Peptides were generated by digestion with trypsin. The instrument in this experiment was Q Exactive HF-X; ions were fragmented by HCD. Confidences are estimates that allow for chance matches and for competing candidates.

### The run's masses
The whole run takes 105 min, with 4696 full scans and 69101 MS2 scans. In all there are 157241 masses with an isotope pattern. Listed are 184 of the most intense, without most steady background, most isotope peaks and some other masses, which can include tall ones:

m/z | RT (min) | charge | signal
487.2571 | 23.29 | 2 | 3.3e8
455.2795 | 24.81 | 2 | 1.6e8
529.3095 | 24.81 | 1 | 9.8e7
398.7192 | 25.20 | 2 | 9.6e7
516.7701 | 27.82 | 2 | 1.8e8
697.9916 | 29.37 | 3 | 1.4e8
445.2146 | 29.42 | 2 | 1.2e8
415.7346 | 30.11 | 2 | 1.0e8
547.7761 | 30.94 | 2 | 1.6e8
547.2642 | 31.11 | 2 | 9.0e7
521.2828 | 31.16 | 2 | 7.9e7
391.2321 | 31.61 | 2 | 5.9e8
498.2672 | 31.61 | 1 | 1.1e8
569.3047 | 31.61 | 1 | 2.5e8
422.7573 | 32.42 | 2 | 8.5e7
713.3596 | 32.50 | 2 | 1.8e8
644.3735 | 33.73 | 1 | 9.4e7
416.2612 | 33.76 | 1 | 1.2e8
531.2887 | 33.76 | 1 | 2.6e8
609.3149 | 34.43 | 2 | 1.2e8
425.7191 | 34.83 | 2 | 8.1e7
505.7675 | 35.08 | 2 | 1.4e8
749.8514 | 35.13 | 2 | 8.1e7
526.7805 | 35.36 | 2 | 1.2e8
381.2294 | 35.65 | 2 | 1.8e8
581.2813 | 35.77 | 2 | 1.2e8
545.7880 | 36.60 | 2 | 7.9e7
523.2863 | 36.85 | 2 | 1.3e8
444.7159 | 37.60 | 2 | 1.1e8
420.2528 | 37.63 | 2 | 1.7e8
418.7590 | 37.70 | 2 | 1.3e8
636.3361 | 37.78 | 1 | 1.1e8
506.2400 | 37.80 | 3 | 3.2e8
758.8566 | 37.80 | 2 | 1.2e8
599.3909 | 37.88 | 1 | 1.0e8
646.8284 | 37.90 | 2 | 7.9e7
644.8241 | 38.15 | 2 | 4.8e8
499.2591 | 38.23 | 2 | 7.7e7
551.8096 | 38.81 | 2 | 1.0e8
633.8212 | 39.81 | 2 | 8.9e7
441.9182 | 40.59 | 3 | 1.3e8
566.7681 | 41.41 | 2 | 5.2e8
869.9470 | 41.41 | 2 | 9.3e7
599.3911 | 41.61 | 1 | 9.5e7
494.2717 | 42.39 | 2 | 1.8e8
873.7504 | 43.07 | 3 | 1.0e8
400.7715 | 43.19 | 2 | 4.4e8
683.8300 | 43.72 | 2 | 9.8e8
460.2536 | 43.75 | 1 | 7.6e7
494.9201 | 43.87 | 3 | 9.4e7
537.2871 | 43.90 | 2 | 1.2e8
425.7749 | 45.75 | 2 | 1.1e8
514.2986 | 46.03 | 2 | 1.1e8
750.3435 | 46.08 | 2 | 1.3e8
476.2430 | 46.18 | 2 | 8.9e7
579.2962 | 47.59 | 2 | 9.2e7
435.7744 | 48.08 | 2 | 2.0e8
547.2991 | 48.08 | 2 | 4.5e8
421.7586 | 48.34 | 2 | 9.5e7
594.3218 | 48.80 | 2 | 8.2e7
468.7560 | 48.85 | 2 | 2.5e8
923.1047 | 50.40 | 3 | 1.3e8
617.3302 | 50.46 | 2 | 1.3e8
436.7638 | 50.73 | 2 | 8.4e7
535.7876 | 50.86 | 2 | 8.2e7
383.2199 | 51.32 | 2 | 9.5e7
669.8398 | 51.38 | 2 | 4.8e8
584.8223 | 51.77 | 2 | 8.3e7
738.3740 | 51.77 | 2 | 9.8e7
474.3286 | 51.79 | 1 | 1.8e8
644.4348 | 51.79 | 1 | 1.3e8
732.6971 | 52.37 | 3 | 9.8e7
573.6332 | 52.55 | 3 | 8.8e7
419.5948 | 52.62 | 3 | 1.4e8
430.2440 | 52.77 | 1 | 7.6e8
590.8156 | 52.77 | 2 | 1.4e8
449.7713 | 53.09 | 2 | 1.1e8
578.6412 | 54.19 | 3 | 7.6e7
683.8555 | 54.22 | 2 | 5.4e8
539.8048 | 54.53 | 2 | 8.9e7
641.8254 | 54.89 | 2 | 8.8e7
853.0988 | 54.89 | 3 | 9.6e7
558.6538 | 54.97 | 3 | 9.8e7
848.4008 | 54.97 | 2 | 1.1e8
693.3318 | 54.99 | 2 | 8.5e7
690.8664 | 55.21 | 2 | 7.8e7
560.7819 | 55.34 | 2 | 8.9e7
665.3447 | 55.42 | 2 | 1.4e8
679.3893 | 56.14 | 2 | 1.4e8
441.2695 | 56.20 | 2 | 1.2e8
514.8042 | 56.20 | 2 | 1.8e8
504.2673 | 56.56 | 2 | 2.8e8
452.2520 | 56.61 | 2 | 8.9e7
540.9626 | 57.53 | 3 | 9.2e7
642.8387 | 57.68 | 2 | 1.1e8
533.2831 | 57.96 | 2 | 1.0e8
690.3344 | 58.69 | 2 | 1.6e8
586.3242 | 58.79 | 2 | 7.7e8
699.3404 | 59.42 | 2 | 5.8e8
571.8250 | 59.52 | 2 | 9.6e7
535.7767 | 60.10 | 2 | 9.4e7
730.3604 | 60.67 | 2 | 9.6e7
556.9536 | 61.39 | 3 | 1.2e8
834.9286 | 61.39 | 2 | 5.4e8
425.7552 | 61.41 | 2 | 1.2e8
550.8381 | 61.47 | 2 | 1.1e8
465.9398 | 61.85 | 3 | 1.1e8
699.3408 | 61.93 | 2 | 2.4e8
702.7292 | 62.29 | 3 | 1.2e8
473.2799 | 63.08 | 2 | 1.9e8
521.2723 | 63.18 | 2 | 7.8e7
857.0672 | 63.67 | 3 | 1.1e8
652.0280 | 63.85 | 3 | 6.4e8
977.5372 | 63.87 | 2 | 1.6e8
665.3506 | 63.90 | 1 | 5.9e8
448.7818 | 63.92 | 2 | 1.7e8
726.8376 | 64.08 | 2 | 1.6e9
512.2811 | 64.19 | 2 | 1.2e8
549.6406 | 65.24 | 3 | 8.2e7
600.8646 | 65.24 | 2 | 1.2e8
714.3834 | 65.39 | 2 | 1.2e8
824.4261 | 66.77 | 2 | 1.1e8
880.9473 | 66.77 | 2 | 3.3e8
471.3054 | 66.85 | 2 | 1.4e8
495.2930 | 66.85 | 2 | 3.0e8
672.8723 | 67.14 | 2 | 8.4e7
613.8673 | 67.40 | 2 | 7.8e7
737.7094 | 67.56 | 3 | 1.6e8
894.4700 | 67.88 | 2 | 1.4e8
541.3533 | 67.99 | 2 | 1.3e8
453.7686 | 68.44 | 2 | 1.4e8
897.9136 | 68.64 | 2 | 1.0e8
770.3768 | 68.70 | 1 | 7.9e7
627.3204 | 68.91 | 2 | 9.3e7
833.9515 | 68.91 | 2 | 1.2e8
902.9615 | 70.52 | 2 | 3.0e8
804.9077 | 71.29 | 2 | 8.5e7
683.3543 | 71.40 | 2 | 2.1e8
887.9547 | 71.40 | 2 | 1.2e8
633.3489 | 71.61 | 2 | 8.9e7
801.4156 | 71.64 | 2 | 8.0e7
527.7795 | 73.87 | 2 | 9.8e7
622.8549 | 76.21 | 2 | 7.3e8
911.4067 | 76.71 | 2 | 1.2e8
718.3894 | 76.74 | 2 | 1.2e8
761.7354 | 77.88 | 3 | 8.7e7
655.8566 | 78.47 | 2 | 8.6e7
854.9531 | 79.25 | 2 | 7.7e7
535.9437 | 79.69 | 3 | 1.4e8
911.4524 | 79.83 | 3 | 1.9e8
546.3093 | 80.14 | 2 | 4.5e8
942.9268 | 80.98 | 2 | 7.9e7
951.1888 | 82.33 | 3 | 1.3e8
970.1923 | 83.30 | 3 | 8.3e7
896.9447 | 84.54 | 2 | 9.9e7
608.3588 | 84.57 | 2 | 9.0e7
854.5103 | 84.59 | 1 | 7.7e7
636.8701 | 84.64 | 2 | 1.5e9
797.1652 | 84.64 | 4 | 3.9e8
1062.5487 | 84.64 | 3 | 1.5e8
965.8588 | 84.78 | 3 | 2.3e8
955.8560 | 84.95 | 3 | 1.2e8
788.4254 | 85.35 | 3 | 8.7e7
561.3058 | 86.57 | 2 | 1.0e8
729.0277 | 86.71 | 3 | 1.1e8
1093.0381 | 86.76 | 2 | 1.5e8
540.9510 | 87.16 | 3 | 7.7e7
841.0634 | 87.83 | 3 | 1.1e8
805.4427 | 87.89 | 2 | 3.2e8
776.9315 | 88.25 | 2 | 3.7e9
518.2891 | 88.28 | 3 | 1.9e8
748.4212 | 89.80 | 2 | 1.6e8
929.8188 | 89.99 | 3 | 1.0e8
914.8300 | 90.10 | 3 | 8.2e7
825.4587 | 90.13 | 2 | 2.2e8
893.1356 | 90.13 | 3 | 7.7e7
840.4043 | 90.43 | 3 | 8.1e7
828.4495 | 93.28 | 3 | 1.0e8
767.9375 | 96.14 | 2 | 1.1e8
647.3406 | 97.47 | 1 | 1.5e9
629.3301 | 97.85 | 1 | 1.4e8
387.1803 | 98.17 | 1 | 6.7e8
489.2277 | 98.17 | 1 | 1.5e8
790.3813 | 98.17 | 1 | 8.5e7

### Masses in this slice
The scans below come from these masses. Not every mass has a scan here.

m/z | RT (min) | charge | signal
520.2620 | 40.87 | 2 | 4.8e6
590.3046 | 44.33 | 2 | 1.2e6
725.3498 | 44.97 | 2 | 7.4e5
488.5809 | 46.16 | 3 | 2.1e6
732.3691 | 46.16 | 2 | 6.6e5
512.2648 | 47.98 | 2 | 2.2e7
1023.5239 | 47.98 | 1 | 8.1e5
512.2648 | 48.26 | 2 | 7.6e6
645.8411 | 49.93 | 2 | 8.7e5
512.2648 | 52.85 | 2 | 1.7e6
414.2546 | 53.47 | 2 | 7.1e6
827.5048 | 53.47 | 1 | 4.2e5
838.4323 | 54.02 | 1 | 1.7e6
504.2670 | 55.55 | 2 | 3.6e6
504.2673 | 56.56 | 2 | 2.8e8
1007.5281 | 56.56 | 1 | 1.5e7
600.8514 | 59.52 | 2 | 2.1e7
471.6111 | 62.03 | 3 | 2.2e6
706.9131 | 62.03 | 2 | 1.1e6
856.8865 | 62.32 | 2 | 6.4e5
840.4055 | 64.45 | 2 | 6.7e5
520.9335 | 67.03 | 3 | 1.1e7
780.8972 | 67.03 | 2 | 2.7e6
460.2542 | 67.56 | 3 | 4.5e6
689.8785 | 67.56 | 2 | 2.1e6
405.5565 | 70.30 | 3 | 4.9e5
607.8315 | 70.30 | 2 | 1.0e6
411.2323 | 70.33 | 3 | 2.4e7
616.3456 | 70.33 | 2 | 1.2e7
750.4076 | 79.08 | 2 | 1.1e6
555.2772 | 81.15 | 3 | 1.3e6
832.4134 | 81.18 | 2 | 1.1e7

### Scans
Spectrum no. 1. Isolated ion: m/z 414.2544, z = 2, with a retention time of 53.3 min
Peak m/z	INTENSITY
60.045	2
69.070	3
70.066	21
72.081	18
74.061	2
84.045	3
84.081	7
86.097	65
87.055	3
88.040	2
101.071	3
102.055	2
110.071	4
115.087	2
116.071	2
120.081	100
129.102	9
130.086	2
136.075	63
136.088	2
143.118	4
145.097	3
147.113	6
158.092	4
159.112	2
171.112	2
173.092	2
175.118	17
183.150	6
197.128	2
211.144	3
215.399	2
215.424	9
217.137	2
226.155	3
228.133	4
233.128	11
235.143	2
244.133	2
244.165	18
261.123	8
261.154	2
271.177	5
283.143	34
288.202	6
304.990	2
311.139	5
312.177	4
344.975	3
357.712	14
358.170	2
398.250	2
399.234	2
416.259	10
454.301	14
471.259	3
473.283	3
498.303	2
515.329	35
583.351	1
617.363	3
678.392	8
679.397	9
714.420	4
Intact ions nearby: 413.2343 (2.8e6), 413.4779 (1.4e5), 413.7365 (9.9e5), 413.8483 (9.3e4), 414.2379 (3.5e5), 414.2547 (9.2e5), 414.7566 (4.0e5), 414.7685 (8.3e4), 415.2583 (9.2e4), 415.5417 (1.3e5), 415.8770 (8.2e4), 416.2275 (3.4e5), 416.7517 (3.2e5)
Assigned peaks:
- 86.10: Imm-L/I
- 136.08: Imm-Y
- 70.07: Imm-P
- 244.17: y2
- 357.71: y6^2
- 454.30: y4
- 129.10: y1-H2O
- 84.08: Imm-K-NH3
- 183.15: a2
- 147.11: y1
- 714.42: y6
- 211.14: b2
- 617.36: y5
- 471.26: b4
- 226.16: y2-H2O
- 130.09: y1-NH3
Best candidate: IPYPLPK
Confidence: confident

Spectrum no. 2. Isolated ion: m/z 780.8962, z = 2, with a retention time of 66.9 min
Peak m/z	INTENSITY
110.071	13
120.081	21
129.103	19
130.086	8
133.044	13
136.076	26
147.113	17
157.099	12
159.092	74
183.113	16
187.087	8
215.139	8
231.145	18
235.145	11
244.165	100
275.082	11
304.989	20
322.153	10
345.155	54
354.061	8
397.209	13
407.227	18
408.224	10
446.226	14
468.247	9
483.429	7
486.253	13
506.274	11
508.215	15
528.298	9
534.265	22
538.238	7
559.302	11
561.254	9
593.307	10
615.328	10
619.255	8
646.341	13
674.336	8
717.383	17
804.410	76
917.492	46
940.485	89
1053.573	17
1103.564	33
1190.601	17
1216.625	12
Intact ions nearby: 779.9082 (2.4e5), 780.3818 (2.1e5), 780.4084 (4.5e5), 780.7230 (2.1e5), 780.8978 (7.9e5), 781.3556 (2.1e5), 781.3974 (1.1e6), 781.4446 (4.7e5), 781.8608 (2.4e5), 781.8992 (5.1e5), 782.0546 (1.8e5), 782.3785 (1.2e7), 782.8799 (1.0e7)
Assigned peaks:
- 940.49: y8
- 159.09: Imm-W
- 345.16: b3
- 136.08: Imm-Y
- 534.27: internal PEVAH
- 129.10: y1-H2O
- 407.23: y3
- 1053.57: y9
- 147.11: y1
- 508.22: b4
- 397.21: internal PEVA
- 110.07: Imm-H
- 1216.63: y10
- 615.33: y5
- 130.09: y1-NH3
Best candidate: TGWYLPEVAHPYK
Confidence: confident

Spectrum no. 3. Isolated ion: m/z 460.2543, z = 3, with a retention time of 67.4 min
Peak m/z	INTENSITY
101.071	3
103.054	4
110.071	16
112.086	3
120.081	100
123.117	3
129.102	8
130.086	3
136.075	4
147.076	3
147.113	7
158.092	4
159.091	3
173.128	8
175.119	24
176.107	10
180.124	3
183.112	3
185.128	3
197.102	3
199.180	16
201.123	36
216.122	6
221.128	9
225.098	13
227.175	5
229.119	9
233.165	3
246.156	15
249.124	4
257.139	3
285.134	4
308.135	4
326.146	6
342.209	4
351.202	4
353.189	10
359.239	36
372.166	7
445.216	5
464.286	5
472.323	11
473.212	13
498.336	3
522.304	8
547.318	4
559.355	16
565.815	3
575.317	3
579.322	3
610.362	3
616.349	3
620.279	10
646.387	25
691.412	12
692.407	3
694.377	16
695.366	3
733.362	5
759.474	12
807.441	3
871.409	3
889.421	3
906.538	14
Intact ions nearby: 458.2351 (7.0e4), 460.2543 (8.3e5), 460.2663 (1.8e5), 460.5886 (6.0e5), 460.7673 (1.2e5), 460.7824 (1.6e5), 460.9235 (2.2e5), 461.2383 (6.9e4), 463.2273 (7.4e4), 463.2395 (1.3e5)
Assigned peaks:
- 120.08: Imm-F
- 359.24: y3
- 201.12: internal IS
- 646.39: y6
- 175.12: y1
- 559.36: y5
- 110.07: Imm-H
- 199.18: internal II-CO
- 246.16: y2
- 906.54: y8
- 473.21: b4
- 225.10: internal SH
- 759.47: y7
- 472.32: y4
- 620.28: b5
- 221.13: a2
- 522.30: y9^2
- 173.13: internal IS-CO
- 372.17: internal SHF
- 326.15: internal TSH
- 445.22: b8-H2O^2
- 227.18: internal II
- 733.36: b6
- 158.09: y1-NH3
- 285.13: internal HF
- 308.14: internal TSH-H2O
- 249.12: b2
- 342.21: y3-NH3
- 565.82: y10^2
- 197.10: internal SH-CO
- 180.12: y3^2
- 185.13: internal IA
- 183.11: internal IS-H2O
- 112.09: Imm-R-NH3
- 889.42: b8-H2O
- 616.35: y11^2
- 257.14: internal HF-CO
Best candidate: FTSHFISSIIAR
Confidence: confident

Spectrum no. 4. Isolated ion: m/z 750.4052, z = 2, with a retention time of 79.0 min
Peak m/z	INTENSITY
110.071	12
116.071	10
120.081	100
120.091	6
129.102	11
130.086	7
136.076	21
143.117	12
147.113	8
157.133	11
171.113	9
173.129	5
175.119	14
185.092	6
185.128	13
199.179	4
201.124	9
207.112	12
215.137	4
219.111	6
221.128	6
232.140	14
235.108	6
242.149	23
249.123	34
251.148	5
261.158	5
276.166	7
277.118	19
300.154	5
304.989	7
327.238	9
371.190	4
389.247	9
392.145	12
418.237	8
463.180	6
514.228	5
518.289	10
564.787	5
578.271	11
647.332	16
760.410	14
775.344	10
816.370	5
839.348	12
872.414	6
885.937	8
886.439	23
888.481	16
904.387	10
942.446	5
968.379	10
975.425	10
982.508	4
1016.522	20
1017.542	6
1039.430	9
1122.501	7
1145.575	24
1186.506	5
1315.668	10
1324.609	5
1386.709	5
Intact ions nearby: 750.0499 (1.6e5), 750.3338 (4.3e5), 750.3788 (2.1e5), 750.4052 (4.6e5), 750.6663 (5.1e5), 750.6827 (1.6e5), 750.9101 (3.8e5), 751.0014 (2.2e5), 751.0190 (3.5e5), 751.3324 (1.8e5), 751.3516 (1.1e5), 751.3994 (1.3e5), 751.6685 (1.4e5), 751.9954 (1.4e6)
Assigned peaks:
- 1145.58: y9
- 242.15: b3
- 1016.52: y8
- 888.48: y7
- 647.33: y5
- 760.41: y6
- 175.12: y1
- 185.13: b2
- 157.13: a2
- 1315.67: y11
- 518.29: y4
- 389.25: y3
- 276.17: y2
- 300.15: internal GLE
- 1386.71: y12
- 564.79: y9-NH3^2
- 371.19: internal LEQ
- 982.51: b9
Best candidate: IAGLEQQIEELTR
Confidence: confident

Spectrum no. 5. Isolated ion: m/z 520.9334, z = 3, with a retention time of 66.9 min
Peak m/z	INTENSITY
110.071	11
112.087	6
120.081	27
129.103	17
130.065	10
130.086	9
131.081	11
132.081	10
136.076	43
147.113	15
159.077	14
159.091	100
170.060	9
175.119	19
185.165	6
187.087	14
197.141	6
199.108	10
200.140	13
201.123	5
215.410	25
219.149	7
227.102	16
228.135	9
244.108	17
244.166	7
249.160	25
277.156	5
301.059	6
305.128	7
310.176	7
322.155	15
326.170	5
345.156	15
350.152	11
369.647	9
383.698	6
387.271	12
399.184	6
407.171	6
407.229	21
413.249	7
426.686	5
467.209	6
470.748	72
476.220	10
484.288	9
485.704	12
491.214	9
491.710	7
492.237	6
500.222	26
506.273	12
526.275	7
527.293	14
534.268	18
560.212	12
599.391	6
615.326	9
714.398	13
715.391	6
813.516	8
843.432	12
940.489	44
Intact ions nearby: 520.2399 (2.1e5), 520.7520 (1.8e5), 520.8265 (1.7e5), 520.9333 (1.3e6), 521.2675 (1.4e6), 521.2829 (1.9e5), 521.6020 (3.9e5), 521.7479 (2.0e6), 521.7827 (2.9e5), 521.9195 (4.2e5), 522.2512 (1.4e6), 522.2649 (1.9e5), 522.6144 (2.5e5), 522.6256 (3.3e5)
The same neutral mass as scan 2, at another charge and at about the same time. The peaks in common include scan 2's b3, y1, y3, y5 and y8.
Assigned peaks:
- 159.09: Imm-W
- 470.75: y8^2
- 940.49: y8
- 136.08: Imm-Y
- 249.16: internal YL-CO
- 407.23: y3
- 534.27: internal PEVAH
- 129.10: y1-H2O
- 244.11: internal GW
- 227.10: internal PE
- 322.16: internal WY-CO
- 147.11: y1
- 345.16: b3
- 159.08: b2
- 527.29: y9^2
- 714.40: y6
- 843.43: y7
- 350.15: internal WY
- 131.08: a2
- 110.07: Imm-H
- 199.11: internal PE-CO
- 615.33: y5
- 130.09: y1-NH3
- 526.28: y4-H2O
- 310.18: y2
- 407.17: internal GWY
- 326.17: internal PEV
- 277.16: internal YL
Best candidate: TGWYLPEVAHPYK
Confidence: confident

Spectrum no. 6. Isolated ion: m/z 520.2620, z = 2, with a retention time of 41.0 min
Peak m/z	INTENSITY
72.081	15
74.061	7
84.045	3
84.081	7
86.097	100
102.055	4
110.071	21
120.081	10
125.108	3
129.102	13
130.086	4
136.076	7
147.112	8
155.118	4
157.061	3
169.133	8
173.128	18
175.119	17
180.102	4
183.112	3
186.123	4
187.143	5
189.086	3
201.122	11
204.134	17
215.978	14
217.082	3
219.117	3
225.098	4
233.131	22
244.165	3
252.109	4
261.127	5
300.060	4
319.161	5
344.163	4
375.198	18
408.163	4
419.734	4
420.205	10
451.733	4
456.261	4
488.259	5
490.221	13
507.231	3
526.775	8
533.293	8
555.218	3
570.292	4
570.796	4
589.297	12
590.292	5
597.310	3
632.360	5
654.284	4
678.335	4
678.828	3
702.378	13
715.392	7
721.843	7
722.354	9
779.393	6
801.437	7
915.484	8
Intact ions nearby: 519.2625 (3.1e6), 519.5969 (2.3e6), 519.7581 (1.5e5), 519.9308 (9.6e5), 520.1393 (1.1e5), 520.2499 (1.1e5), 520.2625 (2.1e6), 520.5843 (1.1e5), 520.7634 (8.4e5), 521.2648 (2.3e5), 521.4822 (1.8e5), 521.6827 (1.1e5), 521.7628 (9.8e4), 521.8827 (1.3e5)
Assigned peaks:
- 86.10: Imm-L/I
- 233.13: a2
- 204.13: y2
- 72.08: Imm-V
- 129.10: y1-H2O
- 420.21: y4
- 533.29: y5
- 147.11: y1
- 84.08: Imm-K-NH3
- 74.06: Imm-T
- 779.39: y7
- 319.16: y3
- 632.36: y6
- 261.13: b2
- 488.26: precursor-CH4SO^2
- 130.09: y1-NH3
- 344.16: b3-CH4SO
- 186.12: y2-H2O
- 408.16: b3
- 507.23: b4
Best candidate: M[+15.9949]IM[+15.9949]VITDGK
Confidence: confident

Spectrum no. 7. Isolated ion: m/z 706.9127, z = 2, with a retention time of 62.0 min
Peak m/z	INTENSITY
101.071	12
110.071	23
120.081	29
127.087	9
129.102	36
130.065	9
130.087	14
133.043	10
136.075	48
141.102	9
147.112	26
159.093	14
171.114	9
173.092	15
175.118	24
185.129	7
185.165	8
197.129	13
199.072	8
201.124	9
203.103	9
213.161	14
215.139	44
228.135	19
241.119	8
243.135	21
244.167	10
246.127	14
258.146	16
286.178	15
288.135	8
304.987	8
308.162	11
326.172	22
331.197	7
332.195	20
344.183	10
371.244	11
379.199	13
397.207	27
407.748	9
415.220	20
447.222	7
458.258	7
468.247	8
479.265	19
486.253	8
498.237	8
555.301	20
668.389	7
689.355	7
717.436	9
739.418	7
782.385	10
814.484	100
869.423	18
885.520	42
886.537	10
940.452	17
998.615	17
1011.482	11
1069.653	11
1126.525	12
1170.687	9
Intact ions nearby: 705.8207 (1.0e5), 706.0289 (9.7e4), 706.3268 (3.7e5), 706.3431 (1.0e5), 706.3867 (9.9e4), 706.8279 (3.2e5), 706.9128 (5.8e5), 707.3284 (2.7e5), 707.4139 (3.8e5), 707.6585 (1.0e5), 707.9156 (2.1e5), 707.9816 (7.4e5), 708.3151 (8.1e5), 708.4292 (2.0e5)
Assigned peaks:
- 814.48: y7
- 215.14: a2
- 885.52: y8
- 129.10: y1-H2O
- 397.21: b4-H2O
- 147.11: y1
- 326.17: b3-H2O
- 243.14: b2
- 415.22: b4
- 555.30: internal PPTMK
- 998.62: y9
- 286.18: internal ITA
- 130.09: y1-NH3
- 1069.65: y10
- 344.18: b3
- 717.44: y6
- 1170.69: y11
- 407.75: y7^2
Best candidate: EITALAPPTMKIK
Confidence: confident

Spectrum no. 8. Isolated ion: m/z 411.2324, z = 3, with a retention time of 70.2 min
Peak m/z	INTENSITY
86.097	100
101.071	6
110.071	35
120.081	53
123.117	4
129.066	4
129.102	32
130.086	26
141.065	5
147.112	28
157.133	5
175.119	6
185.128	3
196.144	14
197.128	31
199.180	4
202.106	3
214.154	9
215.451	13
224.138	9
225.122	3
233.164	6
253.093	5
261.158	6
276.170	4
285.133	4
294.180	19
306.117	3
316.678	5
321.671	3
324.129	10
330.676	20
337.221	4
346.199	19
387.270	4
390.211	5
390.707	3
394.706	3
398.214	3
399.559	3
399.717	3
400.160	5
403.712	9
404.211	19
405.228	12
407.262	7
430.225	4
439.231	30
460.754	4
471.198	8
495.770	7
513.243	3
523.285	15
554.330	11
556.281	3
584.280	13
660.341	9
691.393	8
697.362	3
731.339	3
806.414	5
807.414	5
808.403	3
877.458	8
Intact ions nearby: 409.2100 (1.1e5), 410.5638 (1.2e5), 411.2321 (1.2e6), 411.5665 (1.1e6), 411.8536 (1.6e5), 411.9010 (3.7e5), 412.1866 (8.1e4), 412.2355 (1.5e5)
Assigned peaks:
- 86.10: Imm-L/I
- 120.08: Imm-F
- 110.07: Imm-H
- 129.10: y1-H2O
- 439.23: y7^2
- 147.11: y1
- 130.09: y1-NH3
- 330.68: b6-H2O^2
- 346.20: y5^2
- 294.18: y2
- 404.21: b7-H2O^2
- 523.29: b5-H2O
- 405.23: precursor-H2O^3
- 554.33: y4
- 324.13: internal ADH
- 214.15: a2
- 660.34: b6-H2O
- 224.14: b2-H2O
- 403.71: y6^2
- 471.20: internal ADHF
- 877.46: y7
- 691.39: y5
- 407.26: y3
- 495.77: y8^2
- 101.07: a1
- 233.16: internal FL-CO
- 261.16: internal FL
- 157.13: internal IA-CO
- 253.09: internal DH
- 807.41: b7-H2O
- 400.16: internal DHF
- 806.41: y6
- 337.22: b3-H2O
- 285.13: internal HF
- 276.17: y2-H2O
- 430.23: y7-H2O^2
- 460.75: b8-H2O^2
- 225.12: b2-NH3
- 513.24: internal DHFL
- 394.71: y6-H2O^2
- 808.40: b7-NH3
- 185.13: internal IA
Best candidate: QLIADHFLFK
Confidence: confident

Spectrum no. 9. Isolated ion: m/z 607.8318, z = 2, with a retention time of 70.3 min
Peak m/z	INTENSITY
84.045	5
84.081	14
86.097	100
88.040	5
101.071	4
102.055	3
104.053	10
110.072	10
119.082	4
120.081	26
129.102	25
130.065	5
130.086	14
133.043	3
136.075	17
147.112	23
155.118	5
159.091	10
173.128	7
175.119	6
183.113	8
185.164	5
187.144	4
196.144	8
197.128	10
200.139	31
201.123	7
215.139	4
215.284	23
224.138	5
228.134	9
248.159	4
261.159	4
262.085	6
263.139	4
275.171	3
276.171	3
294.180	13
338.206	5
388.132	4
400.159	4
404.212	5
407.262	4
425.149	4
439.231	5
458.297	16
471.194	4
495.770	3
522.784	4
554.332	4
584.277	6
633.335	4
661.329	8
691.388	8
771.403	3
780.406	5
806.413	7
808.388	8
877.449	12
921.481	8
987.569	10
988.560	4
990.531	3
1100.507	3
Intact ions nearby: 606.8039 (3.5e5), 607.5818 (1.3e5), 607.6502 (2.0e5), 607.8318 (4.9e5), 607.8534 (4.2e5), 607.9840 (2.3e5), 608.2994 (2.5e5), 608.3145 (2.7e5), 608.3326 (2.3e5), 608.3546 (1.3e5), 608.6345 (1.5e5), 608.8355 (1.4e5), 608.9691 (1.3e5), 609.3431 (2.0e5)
Relative to scan 8, the neutral mass is about 17.03 Da lighter. The peaks in common include that scan's y2, y3, y4, y5, y6, y7, y7^2 and y8^2.
Assigned peaks:
- 86.10: Imm-L/I
- 120.08: Imm-F
- 129.10: y1-H2O
- 147.11: y1
- 84.08: Imm-K-NH3
- 130.09: y1-NH3
- 294.18: y2
- 877.45: y7
- 110.07: Imm-H
- 197.13: a2
- 661.33: b6
- 808.39: b7
- 921.48: b8
- 691.39: y5
- 806.41: y6
- 338.21: b3
- 84.05: a1
- 439.23: y7^2
- 88.04: Imm-D
- 101.07: Imm-Q
- 554.33: y4
- 471.19: internal ADHF
- 633.34: a6
- 261.16: internal FL
- 407.26: y3
- 400.16: internal DHF
- 990.53: y8
- 276.17: y2-H2O
- 495.77: y8^2
Best candidate: [-17.0265]-QLIADHFLFK
Confidence: confident

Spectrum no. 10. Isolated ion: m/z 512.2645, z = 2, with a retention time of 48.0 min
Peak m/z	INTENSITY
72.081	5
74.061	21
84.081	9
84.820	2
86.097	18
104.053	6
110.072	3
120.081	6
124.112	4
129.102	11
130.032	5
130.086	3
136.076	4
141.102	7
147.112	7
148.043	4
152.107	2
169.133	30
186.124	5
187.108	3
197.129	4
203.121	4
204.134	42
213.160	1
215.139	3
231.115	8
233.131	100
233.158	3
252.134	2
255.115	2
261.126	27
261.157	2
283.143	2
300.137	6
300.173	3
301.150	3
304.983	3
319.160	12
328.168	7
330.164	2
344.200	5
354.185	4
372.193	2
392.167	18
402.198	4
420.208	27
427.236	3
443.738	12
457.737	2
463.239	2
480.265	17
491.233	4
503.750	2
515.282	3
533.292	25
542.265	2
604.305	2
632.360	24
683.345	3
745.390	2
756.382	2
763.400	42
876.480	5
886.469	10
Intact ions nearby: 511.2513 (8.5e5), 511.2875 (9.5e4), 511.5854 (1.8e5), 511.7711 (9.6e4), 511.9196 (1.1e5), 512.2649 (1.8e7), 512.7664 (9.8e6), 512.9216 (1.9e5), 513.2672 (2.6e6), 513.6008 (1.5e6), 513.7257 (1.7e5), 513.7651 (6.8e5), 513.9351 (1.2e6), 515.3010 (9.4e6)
Against scan 6, the neutral mass is about 15.99 Da lighter. Shared peaks include that scan's b2, y1, y2, y3, y4, y5 and y6. Moved by the same mass: scan 6's b3 to 392.17, b4 to 491.23, y7 to 763.40.
Assigned peaks:
- 233.13: a2
- 204.13: y2
- 763.40: y7
- 420.21: y4
- 261.13: b2
- 533.29: y5
- 632.36: y6
- 74.06: Imm-T
- 392.17: b3
- 86.10: Imm-L/I
- 480.27: precursor-CH4SO^2
- 319.16: y3
- 129.10: y1-H2O
- 84.08: Imm-K-NH3
- 231.12: internal MV
- 328.17: b3-CH4SO
- 147.11: y1
- 104.05: Imm-M
- 72.08: Imm-V
- 344.20: internal IMV
- 186.12: y2-H2O
- 876.48: y8
- 197.13: b2-CH4SO
- 203.12: internal MV-CO
- 402.20: y4-H2O
- 491.23: b4
- 301.15: y3-H2O
- 130.09: y1-NH3
- 215.14: internal IT
- 427.24: b4-CH4SO
- 515.28: y5-H2O
- 187.11: y2-NH3
- 463.24: a4
- 503.75: precursor-NH3^2
- 745.39: y7-H2O
- 330.16: internal ITD
- 213.16: internal VI
Best candidate: M[+15.9949]IMVITDGK
Confidence: confident

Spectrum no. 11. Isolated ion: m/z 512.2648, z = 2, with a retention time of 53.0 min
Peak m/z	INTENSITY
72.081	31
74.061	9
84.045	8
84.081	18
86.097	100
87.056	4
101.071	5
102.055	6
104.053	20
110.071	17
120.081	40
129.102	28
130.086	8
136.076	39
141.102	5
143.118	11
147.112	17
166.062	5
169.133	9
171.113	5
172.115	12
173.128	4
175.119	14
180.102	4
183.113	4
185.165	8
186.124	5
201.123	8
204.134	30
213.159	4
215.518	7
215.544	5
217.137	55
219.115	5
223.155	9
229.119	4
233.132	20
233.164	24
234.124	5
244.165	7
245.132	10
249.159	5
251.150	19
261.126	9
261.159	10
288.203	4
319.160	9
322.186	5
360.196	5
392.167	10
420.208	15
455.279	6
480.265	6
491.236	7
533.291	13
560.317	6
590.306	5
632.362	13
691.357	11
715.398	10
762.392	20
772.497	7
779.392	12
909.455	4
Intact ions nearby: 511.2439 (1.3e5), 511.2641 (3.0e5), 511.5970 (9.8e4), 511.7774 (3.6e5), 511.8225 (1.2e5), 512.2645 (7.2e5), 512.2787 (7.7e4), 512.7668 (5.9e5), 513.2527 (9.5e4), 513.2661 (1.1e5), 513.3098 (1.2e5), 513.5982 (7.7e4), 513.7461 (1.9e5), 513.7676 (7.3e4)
Same precursor as scan 10, but 5 min later. A modification may sit on another residue here, which would move the fragments between the two sites. Shared peaks include that scan's b3, b4, y1, y2, y3, y4, y5 and y6.
Assigned peaks:
- 86.10: Imm-L/I
- 217.14: a2
- 72.08: Imm-V
- 204.13: y2
- 129.10: y1-H2O
- 104.05: Imm-M
- 233.13: internal IM[+15.9949]-CO
- 84.08: Imm-K-NH3
- 147.11: y1
- 420.21: y4
- 632.36: y6
- 533.29: y5
- 779.39: y7
- 715.40: y7-CH4SO
- 392.17: b3
- 245.13: b2
- 319.16: y3
- 261.13: internal IM[+15.9949]
- 74.06: Imm-T
- 185.17: internal VI-CO
- 130.09: y1-NH3
- 491.24: b4
- 480.27: precursor-CH4SO^2
- 360.20: internal IM[+15.9949]V
- 186.12: y2-H2O
- 213.16: internal VI
Best candidate: MIM[+15.9949]VITDGK
Confidence: confident

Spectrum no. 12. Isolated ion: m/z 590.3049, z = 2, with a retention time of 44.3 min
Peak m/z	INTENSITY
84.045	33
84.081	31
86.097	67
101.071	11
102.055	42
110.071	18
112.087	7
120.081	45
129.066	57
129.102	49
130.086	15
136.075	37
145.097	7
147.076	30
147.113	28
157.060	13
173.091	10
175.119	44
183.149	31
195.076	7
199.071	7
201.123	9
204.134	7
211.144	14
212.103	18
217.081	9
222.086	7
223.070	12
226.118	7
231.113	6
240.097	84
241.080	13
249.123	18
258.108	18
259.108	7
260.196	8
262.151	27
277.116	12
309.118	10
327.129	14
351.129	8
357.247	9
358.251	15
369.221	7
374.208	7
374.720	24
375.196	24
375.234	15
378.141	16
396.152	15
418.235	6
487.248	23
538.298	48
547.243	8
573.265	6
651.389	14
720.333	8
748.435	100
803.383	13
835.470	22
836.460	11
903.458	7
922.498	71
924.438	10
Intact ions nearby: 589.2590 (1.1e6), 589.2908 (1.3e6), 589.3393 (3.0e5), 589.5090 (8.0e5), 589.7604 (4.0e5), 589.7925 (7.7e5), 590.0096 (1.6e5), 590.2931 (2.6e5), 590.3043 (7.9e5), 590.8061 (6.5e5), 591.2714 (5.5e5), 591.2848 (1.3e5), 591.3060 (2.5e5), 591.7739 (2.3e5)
Assigned peaks:
- 748.44: y6
- 240.10: b2-H2O
- 922.50: y8
- 86.10: Imm-L/I
- 538.30: y4
- 175.12: y1
- 102.06: a1
- 136.08: Imm-Y
- 84.05: Imm-E-H2O
- 183.15: internal PI-CO
- 262.15: y2
- 374.72: y6^2
- 835.47: y7
- 258.11: b2
- 375.23: y3
- 211.14: internal PI
- 327.13: b3-H2O
- 241.08: b2-NH3
- 101.07: Imm-Q
- 201.12: internal IS
- 374.21: internal PIY
- 112.09: Imm-R-NH3
- 418.24: y7^2
Best candidate: EQSSPIYISR
Confidence: confident

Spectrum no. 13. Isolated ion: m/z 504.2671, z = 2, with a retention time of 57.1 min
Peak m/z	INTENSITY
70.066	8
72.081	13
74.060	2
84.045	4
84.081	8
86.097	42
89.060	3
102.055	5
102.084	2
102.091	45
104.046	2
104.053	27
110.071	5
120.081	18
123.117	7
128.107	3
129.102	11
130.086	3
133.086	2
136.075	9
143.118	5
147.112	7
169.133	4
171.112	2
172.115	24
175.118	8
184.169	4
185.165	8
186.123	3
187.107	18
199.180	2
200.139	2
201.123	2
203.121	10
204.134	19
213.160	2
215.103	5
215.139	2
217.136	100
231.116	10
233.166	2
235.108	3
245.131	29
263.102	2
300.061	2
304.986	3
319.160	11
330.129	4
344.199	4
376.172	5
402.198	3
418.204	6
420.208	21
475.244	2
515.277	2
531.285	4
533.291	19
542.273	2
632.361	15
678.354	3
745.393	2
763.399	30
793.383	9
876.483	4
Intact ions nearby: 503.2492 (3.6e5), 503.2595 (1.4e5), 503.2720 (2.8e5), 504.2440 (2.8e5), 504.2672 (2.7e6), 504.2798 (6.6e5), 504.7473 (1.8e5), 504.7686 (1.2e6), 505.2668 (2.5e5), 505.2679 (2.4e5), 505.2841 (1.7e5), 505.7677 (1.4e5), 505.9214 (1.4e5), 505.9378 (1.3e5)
Compared with scan 10, the neutral mass is about 15.99 Da lighter. Shared peaks include that scan's y1, y2, y3, y4, y5, y6, y7 and y8. Shifted by that mass: that scan's b2 to 245.13, b3 to 376.17, b4 to 475.24.
Assigned peaks:
- 217.14: a2
- 86.10: Imm-L/I
- 763.40: y7
- 245.13: b2
- 104.05: Imm-M
- 420.21: y4
- 204.13: y2
- 533.29: y5
- 187.11: y2-NH3
- 632.36: y6
- 72.08: Imm-V
- 319.16: y3
- 129.10: y1-H2O
- 203.12: internal MV-CO
- 231.12: internal MV
- 84.08: Imm-K-NH3
- 185.17: internal VI-CO
- 147.11: y1
- 376.17: b3
- 344.20: internal IMV
- 876.48: y8
- 130.09: y1-NH3
- 186.12: y2-H2O
- 402.20: y4-H2O
- 215.14: internal IT
- 515.28: y5-H2O
- 74.06: Imm-T
- 213.16: internal VI
- 745.39: y7-H2O
- 475.24: b4
Best candidate: MIMVITDGK
Confidence: confident

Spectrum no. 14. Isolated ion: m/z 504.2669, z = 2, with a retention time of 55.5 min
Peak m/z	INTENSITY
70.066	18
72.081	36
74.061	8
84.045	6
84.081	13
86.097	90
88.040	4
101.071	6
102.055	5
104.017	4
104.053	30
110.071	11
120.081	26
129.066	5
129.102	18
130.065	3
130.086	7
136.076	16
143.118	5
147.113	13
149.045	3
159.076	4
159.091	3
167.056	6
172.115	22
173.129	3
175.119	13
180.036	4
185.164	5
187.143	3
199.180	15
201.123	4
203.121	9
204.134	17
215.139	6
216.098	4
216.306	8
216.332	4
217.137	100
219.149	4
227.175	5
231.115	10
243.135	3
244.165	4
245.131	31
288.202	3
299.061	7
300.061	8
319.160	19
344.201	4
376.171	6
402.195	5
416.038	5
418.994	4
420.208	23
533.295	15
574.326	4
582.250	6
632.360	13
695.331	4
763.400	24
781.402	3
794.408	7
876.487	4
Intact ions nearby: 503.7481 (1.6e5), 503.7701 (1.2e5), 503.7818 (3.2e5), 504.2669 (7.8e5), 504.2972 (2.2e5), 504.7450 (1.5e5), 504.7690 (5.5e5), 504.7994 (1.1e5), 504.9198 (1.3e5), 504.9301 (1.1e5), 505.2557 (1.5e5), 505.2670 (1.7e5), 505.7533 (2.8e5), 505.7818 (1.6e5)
The same precursor as scan 13, but 2 min earlier. Shared peaks include scan 13's y1, y2, y3, y4, y5, y6, y7 and y8.
Assigned peaks:
- 217.14: a2
- 86.10: Imm-L/I
- 72.08: Imm-V
- 245.13: b2
- 104.05: Imm-M
- 763.40: y7
- 420.21: y4
- 319.16: y3
- 129.10: y1-H2O
- 204.13: y2
- 533.30: y5
- 632.36: y6
- 84.08: Imm-K-NH3
- 147.11: y1
- 231.12: internal MV
- 203.12: internal MV-CO
- 74.06: Imm-T
- 130.09: y1-NH3
- 215.14: internal IT
- 376.17: b3
- 402.20: y4-H2O
- 344.20: internal IMV
- 876.49: y8
- 88.04: Imm-D
- 187.14: internal IT-CO
Best candidate: MIMVITDGK
Confidence: confident

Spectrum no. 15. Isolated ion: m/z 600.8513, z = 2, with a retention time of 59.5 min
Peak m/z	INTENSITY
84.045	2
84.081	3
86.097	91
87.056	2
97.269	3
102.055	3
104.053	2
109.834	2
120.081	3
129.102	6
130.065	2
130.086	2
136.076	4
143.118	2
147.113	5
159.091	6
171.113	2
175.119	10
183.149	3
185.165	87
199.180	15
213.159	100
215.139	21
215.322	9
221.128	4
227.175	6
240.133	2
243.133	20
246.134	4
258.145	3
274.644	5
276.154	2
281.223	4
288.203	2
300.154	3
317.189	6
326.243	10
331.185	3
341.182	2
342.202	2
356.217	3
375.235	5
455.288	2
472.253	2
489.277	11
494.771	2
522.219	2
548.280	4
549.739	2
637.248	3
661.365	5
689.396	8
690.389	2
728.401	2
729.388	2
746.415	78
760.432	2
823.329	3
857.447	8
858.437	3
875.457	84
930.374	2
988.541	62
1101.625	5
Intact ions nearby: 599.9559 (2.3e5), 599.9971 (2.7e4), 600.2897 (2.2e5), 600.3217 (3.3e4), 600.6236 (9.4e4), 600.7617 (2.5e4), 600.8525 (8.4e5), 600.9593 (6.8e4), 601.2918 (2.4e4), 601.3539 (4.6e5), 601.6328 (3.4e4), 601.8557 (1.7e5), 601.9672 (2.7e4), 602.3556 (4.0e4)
Assigned peaks:
- 213.16: b2
- 86.10: Imm-L/I
- 185.17: a2
- 875.46: y8
- 746.42: y7
- 988.54: y9
- 215.14: internal IE-CO
- 243.13: internal IE
- 199.18: internal LI-CO
- 489.28: y4
- 326.24: b3
- 175.12: y1
- 689.40: y6
- 857.45: y8-H2O
- 227.18: internal LI
- 375.24: y3
- 1101.63: y10
- 858.44: y8-NH3
- 300.15: internal IEG
- 258.15: internal GSI
- 102.06: Imm-E
- 356.22: internal LIE
- 87.06: Imm-N
- 472.25: y4-NH3
- 288.20: y2
- 494.77: y9^2
- 455.29: b4
- 240.13: internal GSI-H2O
- 729.39: y7-NH3
- 728.40: y7-H2O
- 84.05: Imm-E-H2O
Best candidate: VLIEGSINSIR
Confidence: confident

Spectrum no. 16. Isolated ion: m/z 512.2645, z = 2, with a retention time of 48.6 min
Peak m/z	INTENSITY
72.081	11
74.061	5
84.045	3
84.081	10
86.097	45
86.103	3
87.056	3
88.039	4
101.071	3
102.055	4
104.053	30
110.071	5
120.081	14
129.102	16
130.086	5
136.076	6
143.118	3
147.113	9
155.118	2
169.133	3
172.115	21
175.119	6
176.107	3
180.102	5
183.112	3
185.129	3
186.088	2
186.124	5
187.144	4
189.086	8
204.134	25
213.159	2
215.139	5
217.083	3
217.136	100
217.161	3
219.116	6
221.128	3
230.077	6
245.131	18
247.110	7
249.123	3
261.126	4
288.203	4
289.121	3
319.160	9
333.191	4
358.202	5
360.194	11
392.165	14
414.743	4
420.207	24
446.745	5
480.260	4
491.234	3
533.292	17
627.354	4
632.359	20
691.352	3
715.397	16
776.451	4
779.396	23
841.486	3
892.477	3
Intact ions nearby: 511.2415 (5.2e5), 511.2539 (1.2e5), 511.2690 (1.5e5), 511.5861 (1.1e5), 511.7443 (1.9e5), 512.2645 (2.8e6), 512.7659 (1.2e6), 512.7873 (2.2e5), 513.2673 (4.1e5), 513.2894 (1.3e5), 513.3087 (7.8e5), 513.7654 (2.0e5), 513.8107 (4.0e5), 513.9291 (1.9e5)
The same precursor as scan 10. A modification may sit on another residue here, which would move the fragments between the two sites. Shared peaks include scan 10's b3, b4, y1, y2, y3, y4, y5 and y6.
Assigned peaks:
- 217.14: a2
- 86.10: Imm-L/I
- 104.05: Imm-M
- 204.13: y2
- 420.21: y4
- 779.40: y7
- 632.36: y6
- 245.13: b2
- 533.29: y5
- 129.10: y1-H2O
- 715.40: y7-CH4SO
- 392.17: b3
- 72.08: Imm-V
- 360.19: internal IM[+15.9949]V
- 84.08: Imm-K-NH3
- 319.16: y3
- 147.11: y1
- 189.09: internal TD-CO
- 247.11: internal M[+15.9949]V
- 219.12: internal M[+15.9949]V-CO
- 130.09: y1-NH3
- 446.75: y8^2
- 186.12: y2-H2O
- 74.06: Imm-T
- 215.14: internal IT
- 261.13: internal IM[+15.9949]
- 414.74: y8-CH4SO^2
- 88.04: Imm-D
- 480.26: precursor-CH4SO^2
- 187.14: internal IT-CO
- 491.23: b4
- 892.48: y8
- 217.08: internal TD
- 213.16: internal VI
Best candidate: MIM[+15.9949]VITDGK
Confidence: confident

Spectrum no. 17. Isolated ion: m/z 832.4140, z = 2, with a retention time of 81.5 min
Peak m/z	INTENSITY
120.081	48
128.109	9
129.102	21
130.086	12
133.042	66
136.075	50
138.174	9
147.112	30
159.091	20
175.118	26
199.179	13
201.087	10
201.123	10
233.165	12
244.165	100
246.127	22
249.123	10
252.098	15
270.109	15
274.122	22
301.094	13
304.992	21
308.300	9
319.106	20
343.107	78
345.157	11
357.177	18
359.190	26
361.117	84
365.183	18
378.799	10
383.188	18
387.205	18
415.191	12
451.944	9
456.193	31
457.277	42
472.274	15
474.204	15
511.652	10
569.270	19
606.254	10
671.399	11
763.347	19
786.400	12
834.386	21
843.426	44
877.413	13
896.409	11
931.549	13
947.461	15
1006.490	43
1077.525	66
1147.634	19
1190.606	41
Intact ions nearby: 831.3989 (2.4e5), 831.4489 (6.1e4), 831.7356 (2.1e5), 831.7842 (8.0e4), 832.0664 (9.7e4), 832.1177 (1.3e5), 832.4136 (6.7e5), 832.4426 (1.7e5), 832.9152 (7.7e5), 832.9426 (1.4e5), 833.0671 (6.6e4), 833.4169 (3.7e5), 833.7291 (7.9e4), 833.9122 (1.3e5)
Assigned peaks:
- 244.17: y2
- 361.12: b3
- 343.11: b3-H2O
- 133.04: Imm-C(cam)
- 1077.53: y9
- 136.08: Imm-Y
- 843.43: y7
- 1006.49: y8
- 1190.61: y10
- 456.19: b4-H2O
- 147.11: y1
- 359.19: y3
- 246.13: internal C[+57.0215]L-CO
- 274.12: internal C[+57.0215]L
- 129.10: y1-H2O
- 159.09: Imm-W
- 569.27: b5-H2O
- 357.18: internal QLD
- 387.21: internal C[+57.0215]LL
- 472.27: y4
- 474.20: b4
- 786.40: y6
- 130.09: y1-NH3
- 345.16: internal AC[+57.0215]L
- 201.09: b2
Best candidate: EAC[+57.0215]LLAYGWQLDPK
Confidence: confident

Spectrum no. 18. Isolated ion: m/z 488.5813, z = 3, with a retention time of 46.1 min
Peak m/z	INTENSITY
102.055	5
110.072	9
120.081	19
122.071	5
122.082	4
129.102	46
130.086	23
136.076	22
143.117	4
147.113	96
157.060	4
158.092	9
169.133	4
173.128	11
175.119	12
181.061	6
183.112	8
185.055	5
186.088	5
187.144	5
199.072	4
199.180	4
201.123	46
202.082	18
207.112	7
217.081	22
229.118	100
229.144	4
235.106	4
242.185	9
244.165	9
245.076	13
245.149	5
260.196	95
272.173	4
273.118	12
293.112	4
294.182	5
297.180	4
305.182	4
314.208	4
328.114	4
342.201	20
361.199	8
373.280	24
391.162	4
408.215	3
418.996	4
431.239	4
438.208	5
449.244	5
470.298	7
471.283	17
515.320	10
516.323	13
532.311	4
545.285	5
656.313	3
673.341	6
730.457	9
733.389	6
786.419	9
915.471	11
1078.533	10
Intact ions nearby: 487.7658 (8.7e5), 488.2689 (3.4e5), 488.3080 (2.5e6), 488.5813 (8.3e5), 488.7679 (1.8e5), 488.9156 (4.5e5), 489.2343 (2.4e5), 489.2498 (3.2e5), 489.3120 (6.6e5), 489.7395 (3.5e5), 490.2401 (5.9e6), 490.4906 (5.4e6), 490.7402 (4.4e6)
Assigned peaks:
- 147.11: y1
- 201.12: b2
- 129.10: y1-H2O
- 130.09: y1-NH3
- 136.08: Imm-Y
- 120.08: Imm-F
- 273.12: internal SNA
- 915.47: y7
- 173.13: a2
- 1078.53: y8
- 786.42: y6
- 110.07: Imm-H
- 183.11: b2-H2O
- 673.34: y5
- 102.06: Imm-E
- 294.18: y2
- 545.29: y4
- 431.24: y3
- 656.31: y5-NH3
Best candidate: ISNAYEIQNHFK
Confidence: confident

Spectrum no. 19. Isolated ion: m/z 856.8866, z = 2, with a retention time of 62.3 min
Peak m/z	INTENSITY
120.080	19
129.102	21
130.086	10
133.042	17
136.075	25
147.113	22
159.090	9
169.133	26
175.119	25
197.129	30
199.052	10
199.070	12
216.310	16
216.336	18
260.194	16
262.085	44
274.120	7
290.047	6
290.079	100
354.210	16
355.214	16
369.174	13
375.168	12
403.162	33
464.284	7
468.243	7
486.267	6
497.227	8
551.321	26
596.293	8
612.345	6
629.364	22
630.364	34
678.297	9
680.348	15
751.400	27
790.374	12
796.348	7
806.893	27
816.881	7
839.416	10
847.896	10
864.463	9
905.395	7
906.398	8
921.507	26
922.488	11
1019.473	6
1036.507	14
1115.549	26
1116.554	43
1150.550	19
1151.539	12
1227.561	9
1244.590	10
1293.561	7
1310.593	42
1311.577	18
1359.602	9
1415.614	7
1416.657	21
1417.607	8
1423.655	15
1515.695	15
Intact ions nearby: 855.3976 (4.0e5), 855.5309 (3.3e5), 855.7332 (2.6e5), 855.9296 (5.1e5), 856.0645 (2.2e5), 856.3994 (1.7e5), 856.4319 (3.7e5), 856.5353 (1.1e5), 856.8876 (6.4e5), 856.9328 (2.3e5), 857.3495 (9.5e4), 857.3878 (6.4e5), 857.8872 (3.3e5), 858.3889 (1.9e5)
Assigned peaks:
- 290.08: b2
- 262.09: a2
- 1310.59: y12
- 403.16: b3
- 751.40: y7
- 921.51: y9
- 551.32: y5
- 147.11: y1
- 129.10: y1-H2O
- 120.08: Imm-F
- 133.04: a1
- 260.19: y2
- 680.35: y6
- 375.17: a3
- 130.09: y1-NH3
- 847.90: precursor-H2O^2
- 1293.56: y12-NH3
- 464.28: y4
Best candidate: C[+57.0215]EIC[+57.0215]NDGLAESGFIK
Confidence: confident

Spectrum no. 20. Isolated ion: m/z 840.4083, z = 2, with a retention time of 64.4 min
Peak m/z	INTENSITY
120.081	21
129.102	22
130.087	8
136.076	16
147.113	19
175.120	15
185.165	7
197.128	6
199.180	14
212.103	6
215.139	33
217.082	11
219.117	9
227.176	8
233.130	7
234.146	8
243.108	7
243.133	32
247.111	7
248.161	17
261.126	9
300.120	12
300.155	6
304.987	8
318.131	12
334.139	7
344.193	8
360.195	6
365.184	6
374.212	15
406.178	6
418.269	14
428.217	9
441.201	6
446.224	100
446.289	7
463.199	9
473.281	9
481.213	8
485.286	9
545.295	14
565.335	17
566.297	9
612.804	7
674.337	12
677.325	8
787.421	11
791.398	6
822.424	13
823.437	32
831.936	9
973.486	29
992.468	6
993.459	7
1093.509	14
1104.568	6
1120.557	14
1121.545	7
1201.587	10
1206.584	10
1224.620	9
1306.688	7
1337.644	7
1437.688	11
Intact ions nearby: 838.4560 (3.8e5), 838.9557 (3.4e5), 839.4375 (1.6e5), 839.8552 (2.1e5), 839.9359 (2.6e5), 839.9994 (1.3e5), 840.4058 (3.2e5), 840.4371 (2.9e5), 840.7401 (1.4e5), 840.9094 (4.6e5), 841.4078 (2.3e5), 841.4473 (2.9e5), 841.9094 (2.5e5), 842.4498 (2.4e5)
Assigned peaks:
- 446.22: y4
- 215.14: a2
- 243.13: b2
- 973.49: y9
- 129.10: y1-H2O
- 120.08: Imm-F
- 147.11: y1
- 1120.56: y10
- 545.30: y5
- 674.34: y6
- 300.12: internal PSD
- 318.13: internal TDT
- 1437.69: y13
- 787.42: y7
- 428.22: y4-H2O
- 130.09: y1-NH3
- 334.14: internal FGE
- 300.16: internal GEI
- 441.20: b4-H2O
Best candidate: IETDTFGEIEVPSDK
Confidence: confident

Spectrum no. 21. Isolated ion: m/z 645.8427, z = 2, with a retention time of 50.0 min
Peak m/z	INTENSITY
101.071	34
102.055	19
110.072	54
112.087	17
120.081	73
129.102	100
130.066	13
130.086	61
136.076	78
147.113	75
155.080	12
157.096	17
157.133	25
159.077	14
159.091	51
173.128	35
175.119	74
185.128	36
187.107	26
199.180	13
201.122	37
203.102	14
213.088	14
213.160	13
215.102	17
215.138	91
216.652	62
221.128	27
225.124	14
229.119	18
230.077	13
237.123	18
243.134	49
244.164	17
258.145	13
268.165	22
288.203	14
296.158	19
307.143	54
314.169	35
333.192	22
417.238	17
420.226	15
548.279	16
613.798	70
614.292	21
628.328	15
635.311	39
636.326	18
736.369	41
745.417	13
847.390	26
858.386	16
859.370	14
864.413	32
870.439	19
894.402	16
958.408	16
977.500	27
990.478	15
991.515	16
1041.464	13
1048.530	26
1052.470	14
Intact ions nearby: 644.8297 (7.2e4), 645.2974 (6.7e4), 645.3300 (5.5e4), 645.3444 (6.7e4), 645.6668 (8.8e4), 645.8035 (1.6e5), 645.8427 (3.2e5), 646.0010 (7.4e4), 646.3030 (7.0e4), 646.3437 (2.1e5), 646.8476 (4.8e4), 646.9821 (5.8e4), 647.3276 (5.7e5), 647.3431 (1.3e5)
Assigned peaks:
- 129.10: y1-H2O
- 215.14: a2
- 147.11: y1
- 130.09: y1-NH3
- 307.14: y2
- 243.13: b2
- 736.37: y6
- 635.31: y5
- 314.17: b3
- 101.07: Imm-Q
- 864.41: y7
- 977.50: y8
- 847.39: y7-NH3
- 1048.53: y9
- 296.16: b3-H2O
- 102.06: a1
- 548.28: y4
- 420.23: y3
- 225.12: b2-H2O
Best candidate: ELALQTSQIC[+57.0215]K
Confidence: confident

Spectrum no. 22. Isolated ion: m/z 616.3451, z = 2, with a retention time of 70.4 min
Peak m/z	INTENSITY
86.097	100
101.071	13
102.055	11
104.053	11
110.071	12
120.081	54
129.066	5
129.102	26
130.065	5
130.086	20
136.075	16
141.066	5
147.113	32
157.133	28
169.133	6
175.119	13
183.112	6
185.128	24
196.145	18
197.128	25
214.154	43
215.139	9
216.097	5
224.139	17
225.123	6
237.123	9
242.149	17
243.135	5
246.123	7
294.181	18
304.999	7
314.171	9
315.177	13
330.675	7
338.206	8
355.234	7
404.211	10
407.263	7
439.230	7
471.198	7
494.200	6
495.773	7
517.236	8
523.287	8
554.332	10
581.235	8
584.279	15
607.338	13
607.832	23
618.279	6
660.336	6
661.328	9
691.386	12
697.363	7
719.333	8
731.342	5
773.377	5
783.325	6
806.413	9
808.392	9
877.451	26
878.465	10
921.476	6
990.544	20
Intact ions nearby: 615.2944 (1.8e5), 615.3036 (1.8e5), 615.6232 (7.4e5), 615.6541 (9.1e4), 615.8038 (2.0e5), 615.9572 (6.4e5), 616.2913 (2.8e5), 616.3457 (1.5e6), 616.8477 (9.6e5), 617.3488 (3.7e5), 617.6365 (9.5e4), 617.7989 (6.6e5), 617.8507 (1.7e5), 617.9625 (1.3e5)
The same neutral mass as scan 8, at another charge and at about the same time. The peaks in common include scan 8's y2, y3, y4, y5, y6, y7, y7^2 and y8^2.
Assigned peaks:
- 86.10: Imm-L/I
- 120.08: Imm-F
- 214.15: a2
- 147.11: y1
- 157.13: internal IA-CO
- 129.10: y1-H2O
- 877.45: y7
- 185.13: internal IA
- 607.83: precursor-NH3^2
- 130.09: y1-NH3
- 990.54: y8
- 294.18: y2
- 224.14: b2-H2O
- 242.15: b2
- 101.07: a1
- 607.34: precursor-H2O^2
- 691.39: y5
- 110.07: Imm-H
- 404.21: b7-H2O^2
- 554.33: y4
- 808.39: b7-NH3
- 661.33: b6-NH3
- 806.41: y6
- 523.29: b5-H2O
- 338.21: b3-NH3
- 495.77: y8^2
- 330.68: b6-H2O^2
- 355.23: b3
- 439.23: y7^2
- 471.20: internal ADHF
- 407.26: y3
- 225.12: b2-NH3
- 660.34: b6-H2O
- 921.48: b8-NH3
Best candidate: QLIADHFLFK
Confidence: confident

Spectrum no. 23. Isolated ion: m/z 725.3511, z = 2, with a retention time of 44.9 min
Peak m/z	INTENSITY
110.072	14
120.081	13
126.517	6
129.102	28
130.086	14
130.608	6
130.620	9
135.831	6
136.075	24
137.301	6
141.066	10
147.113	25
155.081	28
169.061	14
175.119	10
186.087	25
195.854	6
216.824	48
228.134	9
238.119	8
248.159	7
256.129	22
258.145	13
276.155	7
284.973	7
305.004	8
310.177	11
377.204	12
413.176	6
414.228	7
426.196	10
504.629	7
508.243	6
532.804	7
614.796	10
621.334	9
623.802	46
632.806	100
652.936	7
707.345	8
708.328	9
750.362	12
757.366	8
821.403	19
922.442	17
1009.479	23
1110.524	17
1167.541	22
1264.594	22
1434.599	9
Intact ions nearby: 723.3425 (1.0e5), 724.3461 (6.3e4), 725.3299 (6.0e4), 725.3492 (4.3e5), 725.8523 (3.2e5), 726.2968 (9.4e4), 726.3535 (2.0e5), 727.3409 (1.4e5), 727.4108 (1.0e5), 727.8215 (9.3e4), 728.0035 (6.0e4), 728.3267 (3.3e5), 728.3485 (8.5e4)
Assigned peaks:
- 632.81: y12^2
- 623.80: y12-H2O^2
- 155.08: internal PG
- 129.10: y1-H2O
- 186.09: b2
- 147.11: y1
- 1009.48: y9
- 1167.54: y11
- 1264.59: y12
- 256.13: internal PGT
- 821.40: y7
- 922.44: y8
- 1110.52: y10
- 169.06: b2-NH3
- 130.09: y1-NH3
- 258.15: y2-H2O
- 377.20: y3
- 750.36: y6
- 621.33: y5
- 238.12: internal PGT-H2O
- 276.16: y2
- 508.24: y4
Best candidate: ANPGTSTAELMTEK
Confidence: confident

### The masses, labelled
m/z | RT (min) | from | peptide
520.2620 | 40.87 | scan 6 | M[+15.9949]IM[+15.9949]VITDGK
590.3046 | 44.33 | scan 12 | EQSSPIYISR
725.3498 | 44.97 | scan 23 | ANPGTSTAELMTEK
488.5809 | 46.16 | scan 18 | ISNAYEIQNHFK
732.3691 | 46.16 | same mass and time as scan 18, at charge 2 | ISNAYEIQNHFK
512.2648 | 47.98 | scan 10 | M[+15.9949]IMVITDGK
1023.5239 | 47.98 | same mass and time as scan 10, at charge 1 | M[+15.9949]IMVITDGK
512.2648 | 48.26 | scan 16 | MIM[+15.9949]VITDGK
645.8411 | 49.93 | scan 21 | ELALQTSQIC[+57.0215]K
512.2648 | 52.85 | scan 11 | MIM[+15.9949]VITDGK
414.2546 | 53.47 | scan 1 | IPYPLPK
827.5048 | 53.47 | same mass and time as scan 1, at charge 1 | IPYPLPK
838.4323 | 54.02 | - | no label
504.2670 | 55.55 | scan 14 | MIMVITDGK
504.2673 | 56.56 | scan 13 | MIMVITDGK
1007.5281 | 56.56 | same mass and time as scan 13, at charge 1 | MIMVITDGK
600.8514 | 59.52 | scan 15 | VLIEGSINSIR
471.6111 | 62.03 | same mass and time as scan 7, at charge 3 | EITALAPPTMKIK
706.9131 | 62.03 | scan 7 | EITALAPPTMKIK
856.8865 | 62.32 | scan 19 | C[+57.0215]EIC[+57.0215]NDGLAESGFIK
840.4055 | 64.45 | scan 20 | IETDTFGEIEVPSDK
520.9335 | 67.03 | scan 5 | TGWYLPEVAHPYK
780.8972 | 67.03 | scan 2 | TGWYLPEVAHPYK
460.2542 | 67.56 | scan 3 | FTSHFISSIIAR
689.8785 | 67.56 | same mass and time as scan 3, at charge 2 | FTSHFISSIIAR
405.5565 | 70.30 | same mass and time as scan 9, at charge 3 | [-17.0265]-QLIADHFLFK
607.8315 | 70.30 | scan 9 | [-17.0265]-QLIADHFLFK
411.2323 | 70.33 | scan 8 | QLIADHFLFK
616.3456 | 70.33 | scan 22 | QLIADHFLFK
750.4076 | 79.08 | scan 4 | IAGLEQQIEELTR
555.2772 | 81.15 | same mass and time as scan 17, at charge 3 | EAC[+57.0215]LLAYGWQLDPK
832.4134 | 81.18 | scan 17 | EAC[+57.0215]LLAYGWQLDPK